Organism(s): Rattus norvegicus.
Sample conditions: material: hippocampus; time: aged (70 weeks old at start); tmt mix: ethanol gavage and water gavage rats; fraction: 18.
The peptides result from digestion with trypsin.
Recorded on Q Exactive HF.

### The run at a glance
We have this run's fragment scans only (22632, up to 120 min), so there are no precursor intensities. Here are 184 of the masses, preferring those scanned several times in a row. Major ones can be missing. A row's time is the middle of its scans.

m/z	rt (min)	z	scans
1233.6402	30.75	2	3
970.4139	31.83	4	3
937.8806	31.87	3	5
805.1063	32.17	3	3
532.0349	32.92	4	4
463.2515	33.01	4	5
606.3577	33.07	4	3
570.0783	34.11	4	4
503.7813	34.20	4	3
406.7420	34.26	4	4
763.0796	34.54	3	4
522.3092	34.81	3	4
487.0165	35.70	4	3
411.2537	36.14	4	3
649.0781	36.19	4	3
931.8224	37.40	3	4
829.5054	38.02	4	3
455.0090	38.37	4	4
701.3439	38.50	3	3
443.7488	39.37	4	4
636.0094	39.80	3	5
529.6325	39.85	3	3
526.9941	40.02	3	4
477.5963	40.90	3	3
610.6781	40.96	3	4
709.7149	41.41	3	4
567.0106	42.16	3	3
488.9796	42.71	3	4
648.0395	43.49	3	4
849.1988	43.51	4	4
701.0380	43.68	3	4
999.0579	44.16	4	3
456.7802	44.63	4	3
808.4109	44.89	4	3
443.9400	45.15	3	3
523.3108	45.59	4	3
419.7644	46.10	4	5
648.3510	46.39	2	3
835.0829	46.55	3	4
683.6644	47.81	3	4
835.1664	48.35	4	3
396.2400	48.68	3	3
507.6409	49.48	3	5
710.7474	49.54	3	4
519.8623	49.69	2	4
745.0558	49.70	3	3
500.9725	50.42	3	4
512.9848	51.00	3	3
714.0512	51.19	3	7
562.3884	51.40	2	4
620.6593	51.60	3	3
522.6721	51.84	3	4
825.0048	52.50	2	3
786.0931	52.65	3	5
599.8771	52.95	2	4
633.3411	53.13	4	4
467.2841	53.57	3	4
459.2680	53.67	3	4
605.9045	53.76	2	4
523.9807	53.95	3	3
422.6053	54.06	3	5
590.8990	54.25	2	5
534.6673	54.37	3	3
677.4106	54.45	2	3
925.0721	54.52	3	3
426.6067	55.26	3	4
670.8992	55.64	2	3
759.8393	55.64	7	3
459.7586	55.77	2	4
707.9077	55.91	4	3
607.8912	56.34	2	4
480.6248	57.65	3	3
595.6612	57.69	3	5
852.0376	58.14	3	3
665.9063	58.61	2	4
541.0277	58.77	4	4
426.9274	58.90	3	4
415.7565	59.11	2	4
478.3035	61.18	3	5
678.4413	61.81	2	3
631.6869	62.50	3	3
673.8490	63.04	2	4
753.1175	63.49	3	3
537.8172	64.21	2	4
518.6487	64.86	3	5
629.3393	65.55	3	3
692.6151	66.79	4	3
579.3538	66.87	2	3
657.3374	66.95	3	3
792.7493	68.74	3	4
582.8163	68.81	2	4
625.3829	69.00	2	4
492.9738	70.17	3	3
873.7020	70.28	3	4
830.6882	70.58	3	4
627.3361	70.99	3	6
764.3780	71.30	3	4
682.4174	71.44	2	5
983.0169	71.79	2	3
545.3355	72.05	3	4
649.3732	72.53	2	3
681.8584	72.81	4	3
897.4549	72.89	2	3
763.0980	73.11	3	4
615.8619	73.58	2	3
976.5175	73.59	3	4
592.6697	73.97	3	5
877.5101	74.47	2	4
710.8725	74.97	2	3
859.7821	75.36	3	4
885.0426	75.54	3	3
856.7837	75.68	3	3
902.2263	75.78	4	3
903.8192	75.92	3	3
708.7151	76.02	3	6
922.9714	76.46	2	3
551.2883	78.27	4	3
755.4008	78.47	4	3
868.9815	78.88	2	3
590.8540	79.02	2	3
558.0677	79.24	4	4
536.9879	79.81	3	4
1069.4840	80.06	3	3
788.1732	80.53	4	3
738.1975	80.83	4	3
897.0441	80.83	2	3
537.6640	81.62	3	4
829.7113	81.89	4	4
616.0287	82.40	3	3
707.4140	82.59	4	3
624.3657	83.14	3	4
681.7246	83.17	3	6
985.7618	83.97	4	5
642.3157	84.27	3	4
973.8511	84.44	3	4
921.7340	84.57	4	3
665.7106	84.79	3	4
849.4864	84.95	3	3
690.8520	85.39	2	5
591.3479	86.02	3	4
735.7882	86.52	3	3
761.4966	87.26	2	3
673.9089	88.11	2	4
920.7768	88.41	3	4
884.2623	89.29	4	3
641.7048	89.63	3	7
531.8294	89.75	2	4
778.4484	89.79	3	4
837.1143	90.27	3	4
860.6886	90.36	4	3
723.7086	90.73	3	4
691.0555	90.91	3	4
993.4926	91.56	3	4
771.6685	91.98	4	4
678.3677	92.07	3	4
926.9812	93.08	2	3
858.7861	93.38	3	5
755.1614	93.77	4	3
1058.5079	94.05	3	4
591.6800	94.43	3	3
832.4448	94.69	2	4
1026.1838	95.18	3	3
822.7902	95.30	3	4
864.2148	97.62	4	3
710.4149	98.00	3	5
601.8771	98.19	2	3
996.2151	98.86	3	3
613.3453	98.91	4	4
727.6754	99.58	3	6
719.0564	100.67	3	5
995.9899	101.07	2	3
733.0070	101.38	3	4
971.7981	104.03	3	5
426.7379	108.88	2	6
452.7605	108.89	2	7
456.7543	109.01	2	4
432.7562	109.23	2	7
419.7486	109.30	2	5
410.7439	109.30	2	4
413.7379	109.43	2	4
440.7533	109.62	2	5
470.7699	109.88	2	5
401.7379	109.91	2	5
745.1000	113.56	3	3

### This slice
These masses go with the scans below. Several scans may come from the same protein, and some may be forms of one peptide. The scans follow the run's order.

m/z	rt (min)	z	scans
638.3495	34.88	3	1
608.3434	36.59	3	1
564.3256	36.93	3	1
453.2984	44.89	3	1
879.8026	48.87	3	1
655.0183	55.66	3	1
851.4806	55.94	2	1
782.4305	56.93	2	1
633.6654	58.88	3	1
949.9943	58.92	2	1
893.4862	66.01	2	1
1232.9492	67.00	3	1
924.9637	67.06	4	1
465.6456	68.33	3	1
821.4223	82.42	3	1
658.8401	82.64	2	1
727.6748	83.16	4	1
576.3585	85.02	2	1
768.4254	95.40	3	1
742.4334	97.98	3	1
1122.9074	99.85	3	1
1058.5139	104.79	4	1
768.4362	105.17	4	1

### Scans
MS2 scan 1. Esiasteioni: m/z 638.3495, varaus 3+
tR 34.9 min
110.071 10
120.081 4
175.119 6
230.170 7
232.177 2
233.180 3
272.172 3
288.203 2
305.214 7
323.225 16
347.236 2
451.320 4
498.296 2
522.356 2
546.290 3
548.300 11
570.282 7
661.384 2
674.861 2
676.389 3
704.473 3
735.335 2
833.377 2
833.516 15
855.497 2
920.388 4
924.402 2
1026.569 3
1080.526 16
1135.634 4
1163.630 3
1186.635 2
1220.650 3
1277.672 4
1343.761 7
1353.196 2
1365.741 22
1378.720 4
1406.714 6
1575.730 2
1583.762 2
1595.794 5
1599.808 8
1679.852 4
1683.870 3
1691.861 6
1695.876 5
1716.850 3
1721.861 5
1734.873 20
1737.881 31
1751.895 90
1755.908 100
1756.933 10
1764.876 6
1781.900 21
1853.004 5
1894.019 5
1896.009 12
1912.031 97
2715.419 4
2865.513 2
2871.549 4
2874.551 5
Ions assigned: 1080.526 b7+, 833.516 y4+, 570.282 b2+, 1343.761 y9+, 305.214 cleaved tag, 175.119 y1+, 272.172 y2+, 704.473 y3+
Sequences that fit:
* (tmtpro)-QDLPNADEK(tmtpro)PR + a sodium ion in place of a proton (+21.982 Da) (site open): 40%

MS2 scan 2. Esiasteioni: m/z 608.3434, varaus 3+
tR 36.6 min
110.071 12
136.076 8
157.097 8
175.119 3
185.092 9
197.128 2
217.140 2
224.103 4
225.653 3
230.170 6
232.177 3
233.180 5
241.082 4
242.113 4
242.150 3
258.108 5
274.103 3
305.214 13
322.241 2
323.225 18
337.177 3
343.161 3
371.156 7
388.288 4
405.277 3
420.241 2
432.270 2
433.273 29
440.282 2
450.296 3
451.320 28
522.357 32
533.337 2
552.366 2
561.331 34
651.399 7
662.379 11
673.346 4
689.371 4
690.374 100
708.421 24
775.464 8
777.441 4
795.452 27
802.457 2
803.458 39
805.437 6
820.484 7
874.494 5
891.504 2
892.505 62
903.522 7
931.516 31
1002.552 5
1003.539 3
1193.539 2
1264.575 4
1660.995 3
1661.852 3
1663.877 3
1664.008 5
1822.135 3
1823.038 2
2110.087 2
Ions assigned: 690.374 b3+, 892.505 y6+, 803.458 b4+, 561.331 b2+, 522.357 y2+, 931.516 b5+, 433.273 b1+, 451.320 y1+, 795.452 y5+, 708.421 y4+, 305.214 cleaved tag, 662.379 a3+, 185.092 int(PS), 157.097 int(PS-CO), 775.464 a4+, 903.522 a5+, 651.399 y3+, 371.156 int(PSGE), 1002.552 y7-H2O+, 258.108 int(QE), 874.494 y6-H2O+, 224.103 int(PSG-H2O), 242.113 int(PSG), 777.441 y5-H2O+, 673.346 b3-NH3+, 274.103 int(SGE), 242.150 int(LQ), 1003.539 y7-NH3+, 405.277 a1+, 533.337 a2+
Sequences that fit:
* (tmtpro)-QQELQPSGEAK(tmtpro): 99%

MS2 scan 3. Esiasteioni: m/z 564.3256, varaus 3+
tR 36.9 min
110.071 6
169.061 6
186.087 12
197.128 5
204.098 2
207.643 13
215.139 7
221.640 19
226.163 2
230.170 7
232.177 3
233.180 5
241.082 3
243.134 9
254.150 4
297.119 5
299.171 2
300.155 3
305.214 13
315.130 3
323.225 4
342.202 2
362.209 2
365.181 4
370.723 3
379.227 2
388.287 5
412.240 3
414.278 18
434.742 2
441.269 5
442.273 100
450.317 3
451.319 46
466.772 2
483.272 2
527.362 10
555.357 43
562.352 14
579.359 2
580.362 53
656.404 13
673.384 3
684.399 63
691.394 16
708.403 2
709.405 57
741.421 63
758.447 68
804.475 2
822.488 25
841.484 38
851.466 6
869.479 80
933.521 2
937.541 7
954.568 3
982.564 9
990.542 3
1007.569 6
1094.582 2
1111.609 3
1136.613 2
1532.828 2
Ions assigned: 442.273 b1+, 869.479 b5+, 741.421 b4+, 684.399 b3+, 709.405 y3+, 580.362 y2+, 451.319 y1+, 555.357 b2+, 841.484 a5+, 822.488 y4+, 221.640 b1++, 414.278 a1+, 691.394 y3-H2O+, 562.352 y2-H2O+, 656.404 a3+, 305.214 cleaved tag, 186.087 int(GQ), 527.362 a2+, 243.134 int(LE), 982.564 b6+, 215.139 int(LE-CO), 110.071 imm. H, 851.466 b5-H2O+, 1007.569 y6+, 297.119 int(EGQ-H2O), 954.568 a6+, 990.542 y6-NH3+, 315.130 int(EGQ), 300.155 int(LEG), 1111.609 b7+, 933.521 y5-NH3+, 362.209 b4-H2O++, 1136.613 y7+, 226.163 y1++, 804.475 y4-H2O+, 1094.582 b7-NH3+, 483.272 b6-NH3++, 299.171 int(GQL), 466.772 y5-H2O++
Sequences that fit:
* (tmtpro)-HLEGQLEEK(tmtpro): 99%

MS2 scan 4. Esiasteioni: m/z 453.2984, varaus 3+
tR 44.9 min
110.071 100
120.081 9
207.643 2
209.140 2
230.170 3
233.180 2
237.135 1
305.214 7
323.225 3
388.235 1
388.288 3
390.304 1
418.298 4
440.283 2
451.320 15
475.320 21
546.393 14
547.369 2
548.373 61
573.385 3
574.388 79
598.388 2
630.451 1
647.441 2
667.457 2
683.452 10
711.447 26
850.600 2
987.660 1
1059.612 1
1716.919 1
Ions assigned: 110.071 imm. H, 574.388 b3+, 548.373 y2+, 711.447 b4+, 475.320 b2+, 451.320 y1+, 546.393 a3+, 683.452 a4+, 305.214 cleaved tag, 418.298 b1+, 647.441 y3+, 209.140 int(VH-CO), 237.135 int(VH), 390.304 a1+
Sequences that fit:
* (tmtpro)-IGVHVPK(tmtpro): 99%

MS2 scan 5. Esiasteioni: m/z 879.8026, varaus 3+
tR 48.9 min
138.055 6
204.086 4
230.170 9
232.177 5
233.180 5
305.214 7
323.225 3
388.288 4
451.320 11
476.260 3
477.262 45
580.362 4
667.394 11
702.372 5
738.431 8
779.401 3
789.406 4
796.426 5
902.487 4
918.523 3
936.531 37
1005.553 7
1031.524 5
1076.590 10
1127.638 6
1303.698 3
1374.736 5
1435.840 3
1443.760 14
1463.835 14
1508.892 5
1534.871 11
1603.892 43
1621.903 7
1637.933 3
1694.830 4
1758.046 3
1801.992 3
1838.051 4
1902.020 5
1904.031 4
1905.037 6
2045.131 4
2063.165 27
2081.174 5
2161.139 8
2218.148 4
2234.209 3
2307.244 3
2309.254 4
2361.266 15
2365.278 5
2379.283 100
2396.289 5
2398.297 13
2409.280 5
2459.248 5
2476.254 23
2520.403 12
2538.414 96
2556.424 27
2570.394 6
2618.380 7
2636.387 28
Ions assigned: 477.262 b2+, 1603.892 b10-H3PO4+, 936.531 y6+, 2063.165 y14-H3PO4+, 1463.835 b8+, 451.320 y1+, 667.394 y3+, 1534.871 b9+, 1076.590 y8-H3PO4+, 2161.139 y14+, 738.431 y4+, 305.214 cleaved tag, 1005.553 y7-H3PO4+, 1031.524 b7+, 1508.892 y9-H3PO4+, 702.372 b4+, 902.487 b6+, 580.362 y2+, 1838.051 y12-H3PO4+, 789.406 b5+, 1801.992 b12-H3PO4+, 1435.840 a8+, 1637.933 y10-H3PO4+, 918.523 y6-H2O+
Sequences that fit:
* (tmtpro)-GDPQSLEK(tmtpro)AS(ph)PTASEK(tmtpro): 98%

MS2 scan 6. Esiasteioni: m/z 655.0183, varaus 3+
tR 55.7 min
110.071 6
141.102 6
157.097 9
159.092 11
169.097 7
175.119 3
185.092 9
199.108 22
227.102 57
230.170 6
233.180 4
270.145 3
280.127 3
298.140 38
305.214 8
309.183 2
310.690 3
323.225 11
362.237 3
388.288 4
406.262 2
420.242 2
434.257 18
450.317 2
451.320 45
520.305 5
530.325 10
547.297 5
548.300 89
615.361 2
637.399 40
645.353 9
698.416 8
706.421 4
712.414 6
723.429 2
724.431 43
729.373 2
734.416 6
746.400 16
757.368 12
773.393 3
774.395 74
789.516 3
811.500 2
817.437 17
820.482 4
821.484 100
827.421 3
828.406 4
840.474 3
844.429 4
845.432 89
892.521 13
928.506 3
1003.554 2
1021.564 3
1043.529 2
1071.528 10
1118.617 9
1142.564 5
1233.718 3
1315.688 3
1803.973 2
Ions assigned: 821.484 y4+, 548.300 b2+, 845.432 b5+, 774.395 b4+, 227.102 int(PE), 451.320 y1+, 724.431 y3+, 637.399 y2+, 298.140 int(PEA), 199.108 int(PE-CO), 434.257 b1+, 817.437 a5+, 746.400 a4+, 892.521 y5+, 757.368 b4-NH3+, 159.092 imm. W, 1071.528 b7+, 645.353 b3+, 1118.617 y7+, 157.097 int(PS-CO), 185.092 int(PS), 305.214 cleaved tag, 169.097 int(AP), 141.102 int(AP-CO), 1142.564 b8+, 520.305 a2+, 706.421 y3-H2O+, 828.406 b5-NH3+, 310.690 y2-NH3++, 280.127 int(PEA-H2O), 1021.564 y6+, 827.421 b5-H2O+, 1003.554 y6-H2O+, 406.262 a1+, 1043.529 a7+
Sequences that fit:
* (tmtpro)-ENPEAPEAPSWK(tmtpro): 99%

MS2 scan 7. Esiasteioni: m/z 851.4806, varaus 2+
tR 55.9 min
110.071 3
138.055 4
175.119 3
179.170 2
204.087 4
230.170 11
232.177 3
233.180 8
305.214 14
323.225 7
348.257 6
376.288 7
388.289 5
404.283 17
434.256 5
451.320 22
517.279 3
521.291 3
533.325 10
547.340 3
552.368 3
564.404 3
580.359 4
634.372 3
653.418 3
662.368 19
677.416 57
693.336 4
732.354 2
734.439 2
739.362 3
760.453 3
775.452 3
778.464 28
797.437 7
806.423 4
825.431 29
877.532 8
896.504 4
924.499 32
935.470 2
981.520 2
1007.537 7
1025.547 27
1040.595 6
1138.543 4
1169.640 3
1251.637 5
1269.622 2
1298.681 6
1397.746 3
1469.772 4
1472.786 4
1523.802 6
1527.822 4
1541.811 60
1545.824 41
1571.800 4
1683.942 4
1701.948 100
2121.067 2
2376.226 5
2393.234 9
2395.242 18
Ions assigned: 1701.948 parent+, 677.416 y3+, 924.499 b5+, 825.431 b4+, 778.464 y4+, 1025.547 b6+, 451.320 y1+, 662.368 b3+, 404.283 b1+, 305.214 cleaved tag, 533.325 b2+, 877.532 y5+, 797.437 a4+, 1007.537 b6-H2O+, 376.288 a1+, 1298.681 y8+, 1040.595 y6+, 1251.637 b8+, 896.504 a5+, 580.359 y2+, 1169.640 y7+, 760.453 y4-H2O+, 634.372 a3+
Sequences that fit:
* (tmtpro)-VEEYVTPEK(tmtpro): 99%

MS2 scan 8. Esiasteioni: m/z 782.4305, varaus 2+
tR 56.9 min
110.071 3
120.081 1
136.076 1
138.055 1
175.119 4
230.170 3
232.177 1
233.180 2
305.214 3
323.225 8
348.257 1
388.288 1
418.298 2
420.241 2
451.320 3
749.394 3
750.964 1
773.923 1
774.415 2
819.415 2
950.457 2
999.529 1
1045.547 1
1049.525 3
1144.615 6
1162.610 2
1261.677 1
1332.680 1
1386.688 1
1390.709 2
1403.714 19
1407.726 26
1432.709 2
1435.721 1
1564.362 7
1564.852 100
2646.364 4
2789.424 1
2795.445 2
Ions assigned: 1144.615 y10+, 175.119 y1+, 1049.525 b7+, 305.214 cleaved tag, 420.241 b1+, 1162.610 b8+, 950.457 b6+, 819.415 b5+, 1045.547 y9+, 1261.677 b9+
Sequences that fit:
* (tmtpro)-DVNGEMVLVQR: 90%

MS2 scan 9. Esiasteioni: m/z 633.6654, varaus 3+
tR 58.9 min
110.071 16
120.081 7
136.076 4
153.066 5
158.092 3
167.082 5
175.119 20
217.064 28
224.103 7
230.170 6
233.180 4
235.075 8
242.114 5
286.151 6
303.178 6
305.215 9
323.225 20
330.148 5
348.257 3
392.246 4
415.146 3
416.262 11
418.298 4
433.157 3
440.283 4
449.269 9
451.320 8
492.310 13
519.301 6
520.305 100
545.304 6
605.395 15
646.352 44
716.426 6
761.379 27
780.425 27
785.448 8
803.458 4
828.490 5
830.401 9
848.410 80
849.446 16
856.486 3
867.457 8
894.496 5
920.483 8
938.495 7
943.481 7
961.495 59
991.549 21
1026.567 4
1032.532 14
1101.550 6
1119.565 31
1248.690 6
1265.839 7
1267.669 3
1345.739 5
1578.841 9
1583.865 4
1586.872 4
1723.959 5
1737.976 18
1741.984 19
Ions assigned: 520.305 b3+, 848.410 y7+, 961.495 y8+, 646.352 y5+, 1119.565 y10+, 217.064 int(M(ox)S-H2O), 780.425 b5+, 761.379 y6+, 175.119 y1+, 849.446 b6-H2O+, 1032.532 y9+, 492.310 a3+, 416.262 y3+, 830.401 y7-H2O+, 449.269 b2+, 305.215 cleaved tag, 867.457 b6+, 235.075 int(M(ox)S), 920.483 b7-H2O+, 938.495 b7+, 943.481 y8-H2O+, 286.151 y2-NH3+, 303.178 y2+, 545.304 y4+, 716.426 b5-CH4SO+, 1101.550 y10-H2O+, 803.458 b6-CH4SO+, 392.246 b1+, 433.157 int(SDTE), 158.092 y1-NH3+
Sequences that fit:
* (tmtpro)-SGAIM(ox)SALSDTEIQR: 99%

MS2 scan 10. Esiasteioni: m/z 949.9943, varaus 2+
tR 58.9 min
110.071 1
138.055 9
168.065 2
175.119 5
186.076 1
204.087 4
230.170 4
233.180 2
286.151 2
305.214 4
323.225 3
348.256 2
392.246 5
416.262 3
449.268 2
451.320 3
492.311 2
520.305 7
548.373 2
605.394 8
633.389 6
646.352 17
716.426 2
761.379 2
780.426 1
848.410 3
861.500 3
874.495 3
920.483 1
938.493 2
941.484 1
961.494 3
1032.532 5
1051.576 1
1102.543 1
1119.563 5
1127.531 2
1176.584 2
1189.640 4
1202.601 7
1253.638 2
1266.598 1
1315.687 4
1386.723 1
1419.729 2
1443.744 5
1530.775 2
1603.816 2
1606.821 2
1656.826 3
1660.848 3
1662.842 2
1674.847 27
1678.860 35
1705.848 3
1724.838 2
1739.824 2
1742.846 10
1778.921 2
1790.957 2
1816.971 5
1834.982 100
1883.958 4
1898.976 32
The same neutral mass as scan 9, in a different charge state and at about the same time. The peaks in common include that scan's y1+, y3+, y5+, y6+, y7+, y8+, y9+ and y10+.
Ions assigned: 1898.976 parent+, 646.352 y5+, 605.394 a4+, 1202.601 y11-CH4SO+, 520.305 b3+, 633.389 b4+, 175.119 y1+, 1119.563 y10+, 392.246 b1+, 1032.532 y9+, 1443.744 y14-CH4SO+, 1189.640 b10-CH4SO+, 1315.687 y12-CH4SO+, 305.214 cleaved tag, 416.262 y3+, 848.410 y7+, 874.495 b7-CH4SO+, 961.494 y8+, 761.379 y6+, 716.426 b5-CH4SO+, 286.151 y2-NH3+, 492.311 a3+, 938.493 b7+, 1419.729 b12-CH4SO+, 449.268 b2+, 1253.638 b10+, 1266.598 y11+, 941.484 parent-NH3++, 780.426 b5+, 1386.723 y13-CH4SO+, 1102.543 y10-NH3+, 920.483 b7-H2O+, 1051.576 b8+
Sequences that fit:
* (tmtpro)-SGAIM(ox)SALSDTEIQR: 99%

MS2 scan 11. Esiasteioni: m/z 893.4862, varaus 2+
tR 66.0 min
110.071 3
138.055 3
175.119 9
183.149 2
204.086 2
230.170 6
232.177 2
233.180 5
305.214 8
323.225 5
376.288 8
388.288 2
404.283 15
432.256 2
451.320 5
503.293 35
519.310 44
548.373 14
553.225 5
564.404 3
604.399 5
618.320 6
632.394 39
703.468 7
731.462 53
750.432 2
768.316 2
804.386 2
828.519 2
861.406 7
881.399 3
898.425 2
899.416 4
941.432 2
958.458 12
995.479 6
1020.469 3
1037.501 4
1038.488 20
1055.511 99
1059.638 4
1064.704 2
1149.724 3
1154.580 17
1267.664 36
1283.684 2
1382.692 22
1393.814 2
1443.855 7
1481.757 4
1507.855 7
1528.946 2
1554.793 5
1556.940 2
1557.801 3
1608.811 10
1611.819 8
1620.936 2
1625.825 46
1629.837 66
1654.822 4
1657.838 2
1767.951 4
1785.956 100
Ions assigned: 1785.956 parent+, 1055.511 y11+, 731.462 b4+, 519.310 b2+, 632.394 b3+, 1267.664 y13+, 503.293 y5+, 1382.692 y14+, 1038.488 y11-NH3+, 1154.580 y12+, 404.283 b1+, 958.458 y10+, 175.119 y1+, 305.214 cleaved tag, 376.288 a1+, 703.468 a4+, 861.406 y9+, 618.320 y6+, 604.399 a3+, 553.225 int(PPGGEN(deam)), 1037.501 y11-H2O+, 1481.757 b13-NH3+, 804.386 y8+, 1283.684 b10+, 941.432 y10-NH3+, 828.519 b5+, 432.256 y4+
Sequences that fit:
* (tmtpro)-VDIVPPGGEN(deam)AGSLR: 99%

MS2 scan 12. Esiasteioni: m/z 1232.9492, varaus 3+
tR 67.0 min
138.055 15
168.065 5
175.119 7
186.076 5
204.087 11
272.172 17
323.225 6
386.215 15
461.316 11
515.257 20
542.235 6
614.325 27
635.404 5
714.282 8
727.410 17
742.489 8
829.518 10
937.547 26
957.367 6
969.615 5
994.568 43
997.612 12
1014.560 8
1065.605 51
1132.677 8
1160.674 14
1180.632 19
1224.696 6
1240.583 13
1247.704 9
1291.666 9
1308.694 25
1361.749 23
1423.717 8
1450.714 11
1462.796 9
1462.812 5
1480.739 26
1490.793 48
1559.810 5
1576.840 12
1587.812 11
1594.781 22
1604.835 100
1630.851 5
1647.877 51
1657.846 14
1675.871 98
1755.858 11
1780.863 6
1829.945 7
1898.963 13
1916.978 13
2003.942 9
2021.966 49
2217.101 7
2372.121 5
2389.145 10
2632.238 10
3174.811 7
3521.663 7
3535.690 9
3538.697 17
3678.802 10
Ions assigned: 1604.835 b12+, 1675.871 b13+, 1065.605 y10+, 1647.877 a13+, 2021.966 y19+, 1490.793 b11+, 994.568 y9+, 614.325 y5+, 937.547 y8+, 1480.739 y14+, 1308.694 y12+, 1361.749 b10+, 1594.781 y15+, 515.257 y4+, 1180.632 y11+, 727.410 y6+, 272.172 y2+, 386.215 y3+, 1160.674 b8+, 1898.963 b16-H2O+, 1916.978 b16+, 1576.840 a12+, 997.612 b7+, 1587.812 b12-NH3+, 461.316 b1+, 2389.145 b20+, 829.518 b5+, 2632.238 b22+, 1462.796 a11+, 1247.704 b9+, 2003.942 y19-H2O+, 1291.666 y12-NH3+, 742.489 b4+, 1423.717 y13+, 1132.677 a8+, 2217.101 b18+, 1829.945 b15+, 175.119 y1+, 1780.863 y16+, 542.235 int(PGSWN), 969.615 a7+, 2372.121 b20-NH3+
Sequences that fit:
* (tmtpro)-RPAISPAYSNENAPGSWNGDQDAGPLLVENPR: 99%

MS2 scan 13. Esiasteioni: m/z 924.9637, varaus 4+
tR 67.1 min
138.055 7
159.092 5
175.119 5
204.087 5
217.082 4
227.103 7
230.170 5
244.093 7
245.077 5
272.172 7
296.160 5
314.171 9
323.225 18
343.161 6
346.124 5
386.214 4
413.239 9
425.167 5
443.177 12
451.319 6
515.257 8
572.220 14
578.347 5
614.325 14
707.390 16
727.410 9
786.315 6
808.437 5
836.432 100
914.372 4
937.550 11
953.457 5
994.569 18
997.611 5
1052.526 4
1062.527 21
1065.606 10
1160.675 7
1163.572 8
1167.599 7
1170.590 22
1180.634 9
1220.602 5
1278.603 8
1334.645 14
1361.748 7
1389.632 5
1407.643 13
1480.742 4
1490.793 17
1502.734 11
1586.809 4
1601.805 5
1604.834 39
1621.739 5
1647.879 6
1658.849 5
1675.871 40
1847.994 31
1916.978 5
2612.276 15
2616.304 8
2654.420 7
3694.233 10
Same neutral mass as scan 12, in a different charge state and at about the same time. Recurring here: that scan's y4+, y5+, y6+, y8+, y9+, y10+, y11+ and y14+.
Ions assigned: 1675.871 b13+, 1604.834 b12+, 994.569 y9+, 1490.793 b11+, 614.325 y5+, 937.550 y8+, 1065.606 y10+, 727.410 y6+, 1180.634 y11+, 515.257 y4+, 1361.748 b10+, 244.093 int(DAG), 272.172 y2+, 1160.675 b8+, 343.161 int(VEN), 1647.879 a13+, 175.119 y1+, 997.611 b7+, 159.092 imm. W, 1916.978 b16+, 1658.849 b13-NH3+, 1480.742 y14+, 386.214 y3+
Sequences that fit:
* (tmtpro)-RPAISPAYSNENAPGSWNGDQDAGPLLVENPR: 99%

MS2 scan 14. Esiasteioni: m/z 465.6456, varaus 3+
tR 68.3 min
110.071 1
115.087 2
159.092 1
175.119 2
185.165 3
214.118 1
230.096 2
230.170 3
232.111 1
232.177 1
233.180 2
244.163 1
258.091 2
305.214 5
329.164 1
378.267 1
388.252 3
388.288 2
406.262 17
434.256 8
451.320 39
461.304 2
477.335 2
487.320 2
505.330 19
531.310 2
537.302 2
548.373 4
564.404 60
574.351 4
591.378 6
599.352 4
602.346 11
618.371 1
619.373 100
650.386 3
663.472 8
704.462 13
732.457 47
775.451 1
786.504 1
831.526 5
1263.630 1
Ions assigned: 619.373 b3+, 564.404 y2+, 732.457 b4+, 451.320 y1+, 505.330 b2+, 406.262 b1+, 704.462 a4+, 602.346 b3-NH3+, 663.472 y3+, 591.378 a3+, 305.214 cleaved tag, 831.526 b5+, 487.320 b2-H2O+, 477.335 a2+, 214.118 int(VN), 378.267 a1+
Sequences that fit:
* (tmtpro)-TVNLVLK(tmtpro): 99%

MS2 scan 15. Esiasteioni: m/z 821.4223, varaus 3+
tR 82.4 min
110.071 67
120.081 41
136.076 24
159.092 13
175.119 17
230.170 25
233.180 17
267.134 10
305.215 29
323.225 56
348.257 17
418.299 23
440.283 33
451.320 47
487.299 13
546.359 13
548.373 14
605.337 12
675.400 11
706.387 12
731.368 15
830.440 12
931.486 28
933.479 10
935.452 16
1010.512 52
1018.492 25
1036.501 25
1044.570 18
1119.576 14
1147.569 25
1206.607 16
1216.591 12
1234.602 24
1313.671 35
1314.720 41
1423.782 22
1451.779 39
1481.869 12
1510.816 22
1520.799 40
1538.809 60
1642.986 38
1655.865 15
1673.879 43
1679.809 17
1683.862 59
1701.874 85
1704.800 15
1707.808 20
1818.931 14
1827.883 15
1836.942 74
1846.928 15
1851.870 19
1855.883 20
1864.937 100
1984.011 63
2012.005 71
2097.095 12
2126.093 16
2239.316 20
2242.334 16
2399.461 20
Ions assigned: no ion series assigned
Sequences that fit: no confident match

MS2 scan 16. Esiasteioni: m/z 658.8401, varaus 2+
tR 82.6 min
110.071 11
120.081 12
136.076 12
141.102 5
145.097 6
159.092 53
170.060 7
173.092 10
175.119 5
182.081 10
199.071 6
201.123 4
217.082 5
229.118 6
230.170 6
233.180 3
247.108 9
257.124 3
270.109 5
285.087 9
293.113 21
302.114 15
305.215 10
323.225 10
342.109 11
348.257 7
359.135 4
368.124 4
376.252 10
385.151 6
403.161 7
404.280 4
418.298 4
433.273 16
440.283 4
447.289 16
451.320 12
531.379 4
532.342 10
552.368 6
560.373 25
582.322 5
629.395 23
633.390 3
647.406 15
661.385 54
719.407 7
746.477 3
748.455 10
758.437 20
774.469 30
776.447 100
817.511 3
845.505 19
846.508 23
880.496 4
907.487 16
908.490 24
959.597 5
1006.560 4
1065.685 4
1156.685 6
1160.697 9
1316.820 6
Ions assigned: 776.447 b5+, 560.373 b3+, 629.395 b4-H2O+, 293.113 y2-H2O+, 758.437 b5-H2O+, 907.487 b6+, 447.289 b2+, 647.406 b4+, 136.076 imm. Y, 182.081 y1+, 305.215 cleaved tag, 748.455 a5+, 376.252 b1+, 348.257 a1+, 1006.560 b7+
Sequences that fit:
* (tmtpro)-AALSEMVEY: 99%

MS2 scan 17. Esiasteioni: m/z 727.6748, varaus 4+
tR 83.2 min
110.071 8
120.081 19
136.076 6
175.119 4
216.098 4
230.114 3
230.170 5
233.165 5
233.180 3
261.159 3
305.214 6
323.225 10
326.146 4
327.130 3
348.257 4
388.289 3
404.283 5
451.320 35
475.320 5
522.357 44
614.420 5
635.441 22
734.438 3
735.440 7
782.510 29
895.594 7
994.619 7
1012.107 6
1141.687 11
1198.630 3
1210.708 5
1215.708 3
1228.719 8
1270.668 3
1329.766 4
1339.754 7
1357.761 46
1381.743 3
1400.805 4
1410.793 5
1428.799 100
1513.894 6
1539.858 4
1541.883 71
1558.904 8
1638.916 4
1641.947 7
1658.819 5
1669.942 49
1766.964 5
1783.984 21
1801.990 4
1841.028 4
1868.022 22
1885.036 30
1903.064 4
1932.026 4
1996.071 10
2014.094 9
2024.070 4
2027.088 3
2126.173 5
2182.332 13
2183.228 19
Ions assigned: 1428.799 b7+, 1541.883 b8+, 1669.942 b9+, 1357.761 b6+, 522.357 y2+, 451.320 y1+, 1885.036 b11+, 782.510 y4+, 635.441 y3+, 1868.022 b11-NH3+, 1783.984 b10+, 120.081 imm. F, 1141.687 b4+, 1996.071 b12-NH3+, 1228.719 b5+, 1339.754 b6-H2O+, 895.594 y5+, 1641.947 a9+, 994.619 b3+, 1513.894 a8+, 305.214 cleaved tag, 1410.793 b7-H2O+, 2126.173 b13+, 233.165 int(IF-CO), 1210.708 b5-H2O+, 1400.805 a7+, 1329.766 a6+, 216.098 int(NT), 230.114 int(TQ), 261.159 int(IF)
Sequences that fit:
* (tmtpro)-K(tmtpro)EQFSEALQNTQIFLAK(tmtpro): 99%

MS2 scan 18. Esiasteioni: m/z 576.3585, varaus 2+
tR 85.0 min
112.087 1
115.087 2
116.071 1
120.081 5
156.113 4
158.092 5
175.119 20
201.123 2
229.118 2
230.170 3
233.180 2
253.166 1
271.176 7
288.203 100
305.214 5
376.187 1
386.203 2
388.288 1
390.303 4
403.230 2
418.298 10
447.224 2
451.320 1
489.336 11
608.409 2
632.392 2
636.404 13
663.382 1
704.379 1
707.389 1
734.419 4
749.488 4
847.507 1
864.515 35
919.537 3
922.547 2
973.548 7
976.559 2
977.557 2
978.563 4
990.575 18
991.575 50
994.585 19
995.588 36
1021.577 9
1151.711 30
Ions assigned: 288.203 y2+, 864.515 b5+, 1151.711 parent+, 175.119 y1+, 636.404 b3+, 489.336 b2+, 418.298 b1+, 271.176 y2-NH3+, 305.214 cleaved tag, 158.092 y1-NH3+, 120.081 imm. F, 749.488 b4+, 734.419 y6+, 390.303 a1+, 608.409 a3+, 403.230 y3+, 386.203 y3-NH3+, 447.224 int(AFLD), 201.123 int(LD-CO), 229.118 int(LD), 112.087 imm. R-NH3, 376.187 int(FLD), 663.382 y5+
Sequences that fit:
* (tmtpro)-LAFLDLR: 50%
* (tmtpro)-LAFIDLR: 50%
Mass alone cannot separate the I and L versions.

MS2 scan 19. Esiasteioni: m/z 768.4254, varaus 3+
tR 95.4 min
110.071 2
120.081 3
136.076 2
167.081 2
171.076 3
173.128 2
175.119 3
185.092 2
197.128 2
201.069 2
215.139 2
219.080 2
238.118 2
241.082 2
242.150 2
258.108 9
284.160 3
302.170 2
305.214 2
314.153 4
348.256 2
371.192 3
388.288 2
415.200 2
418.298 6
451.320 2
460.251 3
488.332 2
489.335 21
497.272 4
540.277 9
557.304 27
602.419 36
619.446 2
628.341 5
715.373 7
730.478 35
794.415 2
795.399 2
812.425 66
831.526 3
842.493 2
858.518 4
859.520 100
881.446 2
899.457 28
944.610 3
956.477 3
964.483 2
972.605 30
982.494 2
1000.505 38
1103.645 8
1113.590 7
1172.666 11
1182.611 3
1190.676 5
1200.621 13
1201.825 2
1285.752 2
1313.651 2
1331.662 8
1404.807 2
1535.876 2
Ions assigned: 859.520 b5+, 812.425 y8+, 1000.505 y10+, 602.419 b3+, 730.478 b4+, 972.605 b6+, 899.457 y9+, 557.304 y5+, 489.335 b2+, 1200.621 y12+, 1172.666 b8-H2O+, 540.277 y5-NH3+, 258.108 int(QE), 1103.645 b7+, 1331.662 y13+, 1113.590 y11+, 715.373 y7+, 418.298 b1+, 1190.676 b8+, 628.341 y6+, 944.610 a6+, 175.119 y1+, 460.251 y4+, 284.160 int(SLT-H2O), 831.526 a5+, 371.192 int(IQE), 1182.611 y12-H2O+, 795.399 y8-NH3+, 305.214 cleaved tag, 197.128 int(LT-H2O), 215.139 int(LT), 219.080 int(MS), 1313.651 y13-H2O+, 982.494 y10-H2O+, 167.081 int(SP-H2O), 794.415 y8-H2O+, 242.150 int(IQ), 201.069 int(MS-H2O), 185.092 int(SP), 842.493 b5-NH3+, 302.170 int(SLT), 881.446 y9-H2O+, 1285.752 b9-H2O+, 1404.807 b10+
Sequences that fit:
* (tmtpro)-LAIQEIMSLTSPSAPPTSR: 99%

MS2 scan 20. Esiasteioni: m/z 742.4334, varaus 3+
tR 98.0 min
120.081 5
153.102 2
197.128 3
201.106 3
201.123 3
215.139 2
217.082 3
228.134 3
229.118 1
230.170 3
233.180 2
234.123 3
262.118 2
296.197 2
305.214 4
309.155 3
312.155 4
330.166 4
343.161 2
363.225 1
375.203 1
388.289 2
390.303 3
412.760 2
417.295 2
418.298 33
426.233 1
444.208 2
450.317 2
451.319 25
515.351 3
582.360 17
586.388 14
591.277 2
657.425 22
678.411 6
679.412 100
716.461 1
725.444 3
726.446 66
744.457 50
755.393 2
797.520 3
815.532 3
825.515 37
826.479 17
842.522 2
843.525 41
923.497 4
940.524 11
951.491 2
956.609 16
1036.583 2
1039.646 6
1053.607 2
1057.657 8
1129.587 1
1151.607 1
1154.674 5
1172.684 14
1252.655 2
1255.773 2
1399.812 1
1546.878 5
Ions assigned: 679.412 y3+, 726.446 b5-H2O+, 744.457 b5+, 843.525 b6+, 825.515 b6-H2O+, 418.298 b1+, 451.319 y1+, 657.425 b4+, 826.479 y4+, 582.360 y2+, 956.609 b7+, 1172.684 b9+, 586.388 b3+, 940.524 y5+, 1057.657 b8+, 1039.646 b8-H2O+, 1154.674 b9-H2O+, 1546.878 b12+, 120.081 imm. F, 330.166 int(LTD), 305.214 cleaved tag, 312.155 int(LTD-H2O), 923.497 y5-NH3+, 390.303 a1+, 228.134 int(IN), 234.123 int(NF-CO), 201.123 int(DI-CO), 815.532 a6+, 217.082 int(TD), 197.128 int(LT-H2O), 515.351 b2+, 215.139 int(LT), 1053.607 y6+, 262.118 int(NF), 444.208 int(TDIN), 1252.655 y8-NH3+, 1036.583 y6-NH3+, 343.161 int(DIN), 1399.812 b11+, 229.118 int(DI), 1151.607 y7-NH3+, 426.233 int(PAASV), 375.203 int(INF), 716.461 a5+
Sequences that fit:
* (tmtpro)-LPAASVLTDINFPMK(tmtpro): 99%

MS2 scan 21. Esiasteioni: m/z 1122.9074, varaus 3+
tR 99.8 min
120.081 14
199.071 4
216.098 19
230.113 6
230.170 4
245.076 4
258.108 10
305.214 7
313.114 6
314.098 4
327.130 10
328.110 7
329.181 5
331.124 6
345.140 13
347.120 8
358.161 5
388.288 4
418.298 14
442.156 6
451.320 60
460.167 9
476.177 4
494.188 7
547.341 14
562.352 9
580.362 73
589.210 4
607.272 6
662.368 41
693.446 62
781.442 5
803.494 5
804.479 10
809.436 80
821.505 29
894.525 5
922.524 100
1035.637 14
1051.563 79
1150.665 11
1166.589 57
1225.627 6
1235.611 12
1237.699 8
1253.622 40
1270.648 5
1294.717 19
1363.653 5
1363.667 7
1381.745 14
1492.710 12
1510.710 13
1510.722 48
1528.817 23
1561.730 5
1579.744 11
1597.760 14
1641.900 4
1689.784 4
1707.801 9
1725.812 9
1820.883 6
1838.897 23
Ions assigned: 922.524 b5+, 809.436 b4+, 1051.563 b6+, 580.362 y2+, 693.446 y3+, 451.320 y1+, 1166.589 b7+, 1510.722 b10+, 662.368 b3+, 1253.622 b8+, 821.505 y4+, 1528.817 y11+, 1838.897 b13+, 1294.717 y9+, 216.098 int(SQ), 1597.760 b11+, 120.081 imm. F, 1381.745 y10+, 418.298 b1+, 1035.637 y6+, 547.341 b2+, 345.140 int(SQE), 1492.710 b10-H2O+, 1235.611 b8-H2O+, 1579.744 b11-H2O+, 1150.665 y7+, 804.479 y4-NH3+, 258.108 int(QE), 327.130 int(SQE-H2O), 562.352 y2-H2O+, 1707.801 b12-H2O+, 460.167 int(EDSQ), 1725.812 b12+, 347.120 int(SGSD), 1237.699 y8+, 305.214 cleaved tag, 1363.667 b9-H2O+, 230.113 int(TQ), 331.124 int(DSQ), 1225.627 a8+, 1820.883 b13-H2O+, 313.114 int(DSQ-H2O), 358.161 int(LED), 803.494 y4-H2O+, 781.442 a4+, 329.181 int(SQI), 894.525 a5+, 1270.648 y20-H2O++, 1641.900 y12+, 245.076 int(ED)
Sequences that fit:
* (tmtpro)-LEDFLEDSQESQIFSGSDITQLEK(tmtpro): 99%

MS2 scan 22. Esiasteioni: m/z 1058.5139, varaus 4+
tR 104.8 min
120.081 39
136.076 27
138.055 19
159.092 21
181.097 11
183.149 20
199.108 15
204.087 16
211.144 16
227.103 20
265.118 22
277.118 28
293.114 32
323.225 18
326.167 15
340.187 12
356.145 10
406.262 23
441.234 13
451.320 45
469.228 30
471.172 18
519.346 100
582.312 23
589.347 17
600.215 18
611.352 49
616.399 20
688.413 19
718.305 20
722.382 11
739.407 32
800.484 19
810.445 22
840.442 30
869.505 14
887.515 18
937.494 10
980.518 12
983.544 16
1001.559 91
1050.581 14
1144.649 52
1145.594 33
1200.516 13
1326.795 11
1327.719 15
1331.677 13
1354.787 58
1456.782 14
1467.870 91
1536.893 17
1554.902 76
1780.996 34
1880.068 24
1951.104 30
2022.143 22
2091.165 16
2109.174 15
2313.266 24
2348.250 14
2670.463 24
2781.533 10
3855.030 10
Ions assigned: 519.346 b2+, 1001.559 b7+, 120.081 imm. F, 1145.594 y9+, 277.118 y2-H2O+, 136.076 imm. Y, 406.262 b1+, 159.092 imm. W, 616.399 b3+, 800.484 b5+, 688.413 int(PHLQLV), 471.172 int(DPEE), 887.515 b6+, 600.215 int(PEEDE), 589.347 int(PHLQL), 983.544 b7-H2O+, 1327.719 b11+, 869.505 b6-H2O+, 1331.677 y10+, 441.234 int(EPTL), 356.145 int(PEE)
Sequences that fit:
* (tmtpro)-TLPPSSNPTGAEFDPEEDEPTLEAAWPHLQLVYEF: 90%

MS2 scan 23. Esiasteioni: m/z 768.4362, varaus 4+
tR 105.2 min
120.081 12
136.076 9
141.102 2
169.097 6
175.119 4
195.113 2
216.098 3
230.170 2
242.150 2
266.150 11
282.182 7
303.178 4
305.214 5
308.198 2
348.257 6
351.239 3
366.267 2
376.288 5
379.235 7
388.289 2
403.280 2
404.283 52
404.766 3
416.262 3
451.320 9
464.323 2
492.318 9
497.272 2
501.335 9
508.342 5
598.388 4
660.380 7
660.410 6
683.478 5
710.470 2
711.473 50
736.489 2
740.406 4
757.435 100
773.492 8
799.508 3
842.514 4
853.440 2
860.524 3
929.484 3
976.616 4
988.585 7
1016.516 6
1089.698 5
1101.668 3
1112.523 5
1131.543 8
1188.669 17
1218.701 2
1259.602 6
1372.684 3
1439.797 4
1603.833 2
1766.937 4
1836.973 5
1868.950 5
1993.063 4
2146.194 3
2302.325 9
Ions assigned: 757.435 y6+, 404.283 b1+, 711.473 b4+, 120.081 imm. F, 266.150 int(PPA), 501.335 b2+, 492.318 int(PPALL), 1131.543 y10+, 282.182 int(PAL), 660.380 y5+, 379.235 int(LPPA), 1016.516 y9+, 169.097 int(PA), 1259.602 y11+, 376.288 a1+, 683.478 a4+, 305.214 cleaved tag, 1089.698 b8+, 1868.950 y17+, 598.388 b3+, 976.616 b7+, 740.406 y6-NH3+, 303.178 y2+, 175.119 y1+, 929.484 y8+, 216.098 int(SQ), 416.262 y3+, 1372.684 y12+, 497.272 int(PALSQ), 141.102 int(PA-CO), 308.198 int(PPL), 195.113 int(PP), 242.150 int(QL)
Sequences that fit:
* (tmtpro)-VPPLPPALLPALSQLQDSGDPPFIQR: 99%

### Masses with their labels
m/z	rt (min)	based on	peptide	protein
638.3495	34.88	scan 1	(tmtpro)-QDLPNADEK(tmtpro)PR with a sodium ion in place of a proton (+21.982 Da) (unlocalised) (only a guess)	Hsph1, if the peptide is right
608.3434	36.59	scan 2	(tmtpro)-QQELQPSGEAK(tmtpro)	Dst
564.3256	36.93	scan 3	(tmtpro)-HLEGQLEEK(tmtpro)	Ppfia2
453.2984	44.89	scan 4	(tmtpro)-IGVHVPK(tmtpro)	Slc4a4
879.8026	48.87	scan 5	(tmtpro)-GDPQSLEK(tmtpro)AS(ph)PTASEK(tmtpro)	Gprin1
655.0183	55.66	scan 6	(tmtpro)-ENPEAPEAPSWK(tmtpro)	Dst
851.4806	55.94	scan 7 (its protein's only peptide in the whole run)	(tmtpro)-VEEYVTPEK(tmtpro)	Lias (rests on one peptide)
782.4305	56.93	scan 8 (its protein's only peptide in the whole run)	(tmtpro)-DVNGEMVLVQR	Rad50 (rests on one peptide)
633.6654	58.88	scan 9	(tmtpro)-SGAIM(ox)SALSDTEIQR	Ppfia2
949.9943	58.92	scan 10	(tmtpro)-SGAIM(ox)SALSDTEIQR	Ppfia2
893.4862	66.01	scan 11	(tmtpro)-VDIVPPGGEN(deam)AGSLR	Gprin1
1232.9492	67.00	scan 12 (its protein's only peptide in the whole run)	(tmtpro)-RPAISPAYSNENAPGSWNGDQDAGPLLVENPR	Nlgn3 (rests on one peptide)
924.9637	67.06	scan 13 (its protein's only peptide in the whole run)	(tmtpro)-RPAISPAYSNENAPGSWNGDQDAGPLLVENPR	Nlgn3 (rests on one peptide)
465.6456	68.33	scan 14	(tmtpro)-TVNLVLK(tmtpro)	Dst
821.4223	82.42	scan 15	no label	-
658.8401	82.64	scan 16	(tmtpro)-AALSEMVEY	Ppp2r5c
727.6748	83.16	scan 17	(tmtpro)-K(tmtpro)EQFSEALQNTQIFLAK(tmtpro)	Dst
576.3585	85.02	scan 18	(tmtpro)-LAFLDLR (I or L uncertain)	Exoc6
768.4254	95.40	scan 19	(tmtpro)-LAIQEIMSLTSPSAPPTSR	a variant or close relative of Ppfia2
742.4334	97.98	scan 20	(tmtpro)-LPAASVLTDINFPMK(tmtpro)	Adgrb3
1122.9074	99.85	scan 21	(tmtpro)-LEDFLEDSQESQIFSGSDITQLEK(tmtpro)	Dst
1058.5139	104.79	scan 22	(tmtpro)-TLPPSSNPTGAEFDPEEDEPTLEAAWPHLQLVYEF	Ppp2r5c
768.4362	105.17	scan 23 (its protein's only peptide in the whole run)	(tmtpro)-VPPLPPALLPALSQLQDSGDPPFIQR	Arhgef40 (rests on one peptide)

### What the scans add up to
- Scans 2, 6, 14, 17 and 21: 5 peptides of Dystonin (Dst, A0A8I5ZQD4). These scans cover residues 1193-1216, 1350-1356, 1662-1678, 1712-1722 and 4678-4689 of its 7701 residues.
- Scans 3, 9, 10 and 19: 3 peptides of PTPRF interacting protein alpha 2 (Ppfia2, A0ABK0LRL6) or of its close relatives.
- Scans 5 and 11: 2 peptides of G protein-regulated inducer of neurite outgrowth 1 (Gprin1, A0A8I6AJM0). These scans cover residues 172-186 and 446-461 of its 914 residues.
- Scans 16 and 22: 2 peptides of Serine/threonine-protein phosphatase 2A 56 kDa regulatory subunit (Ppp2r5c, A0A8I6A0C3). These scans cover residues 71-79 and 106-140 of its 524 residues.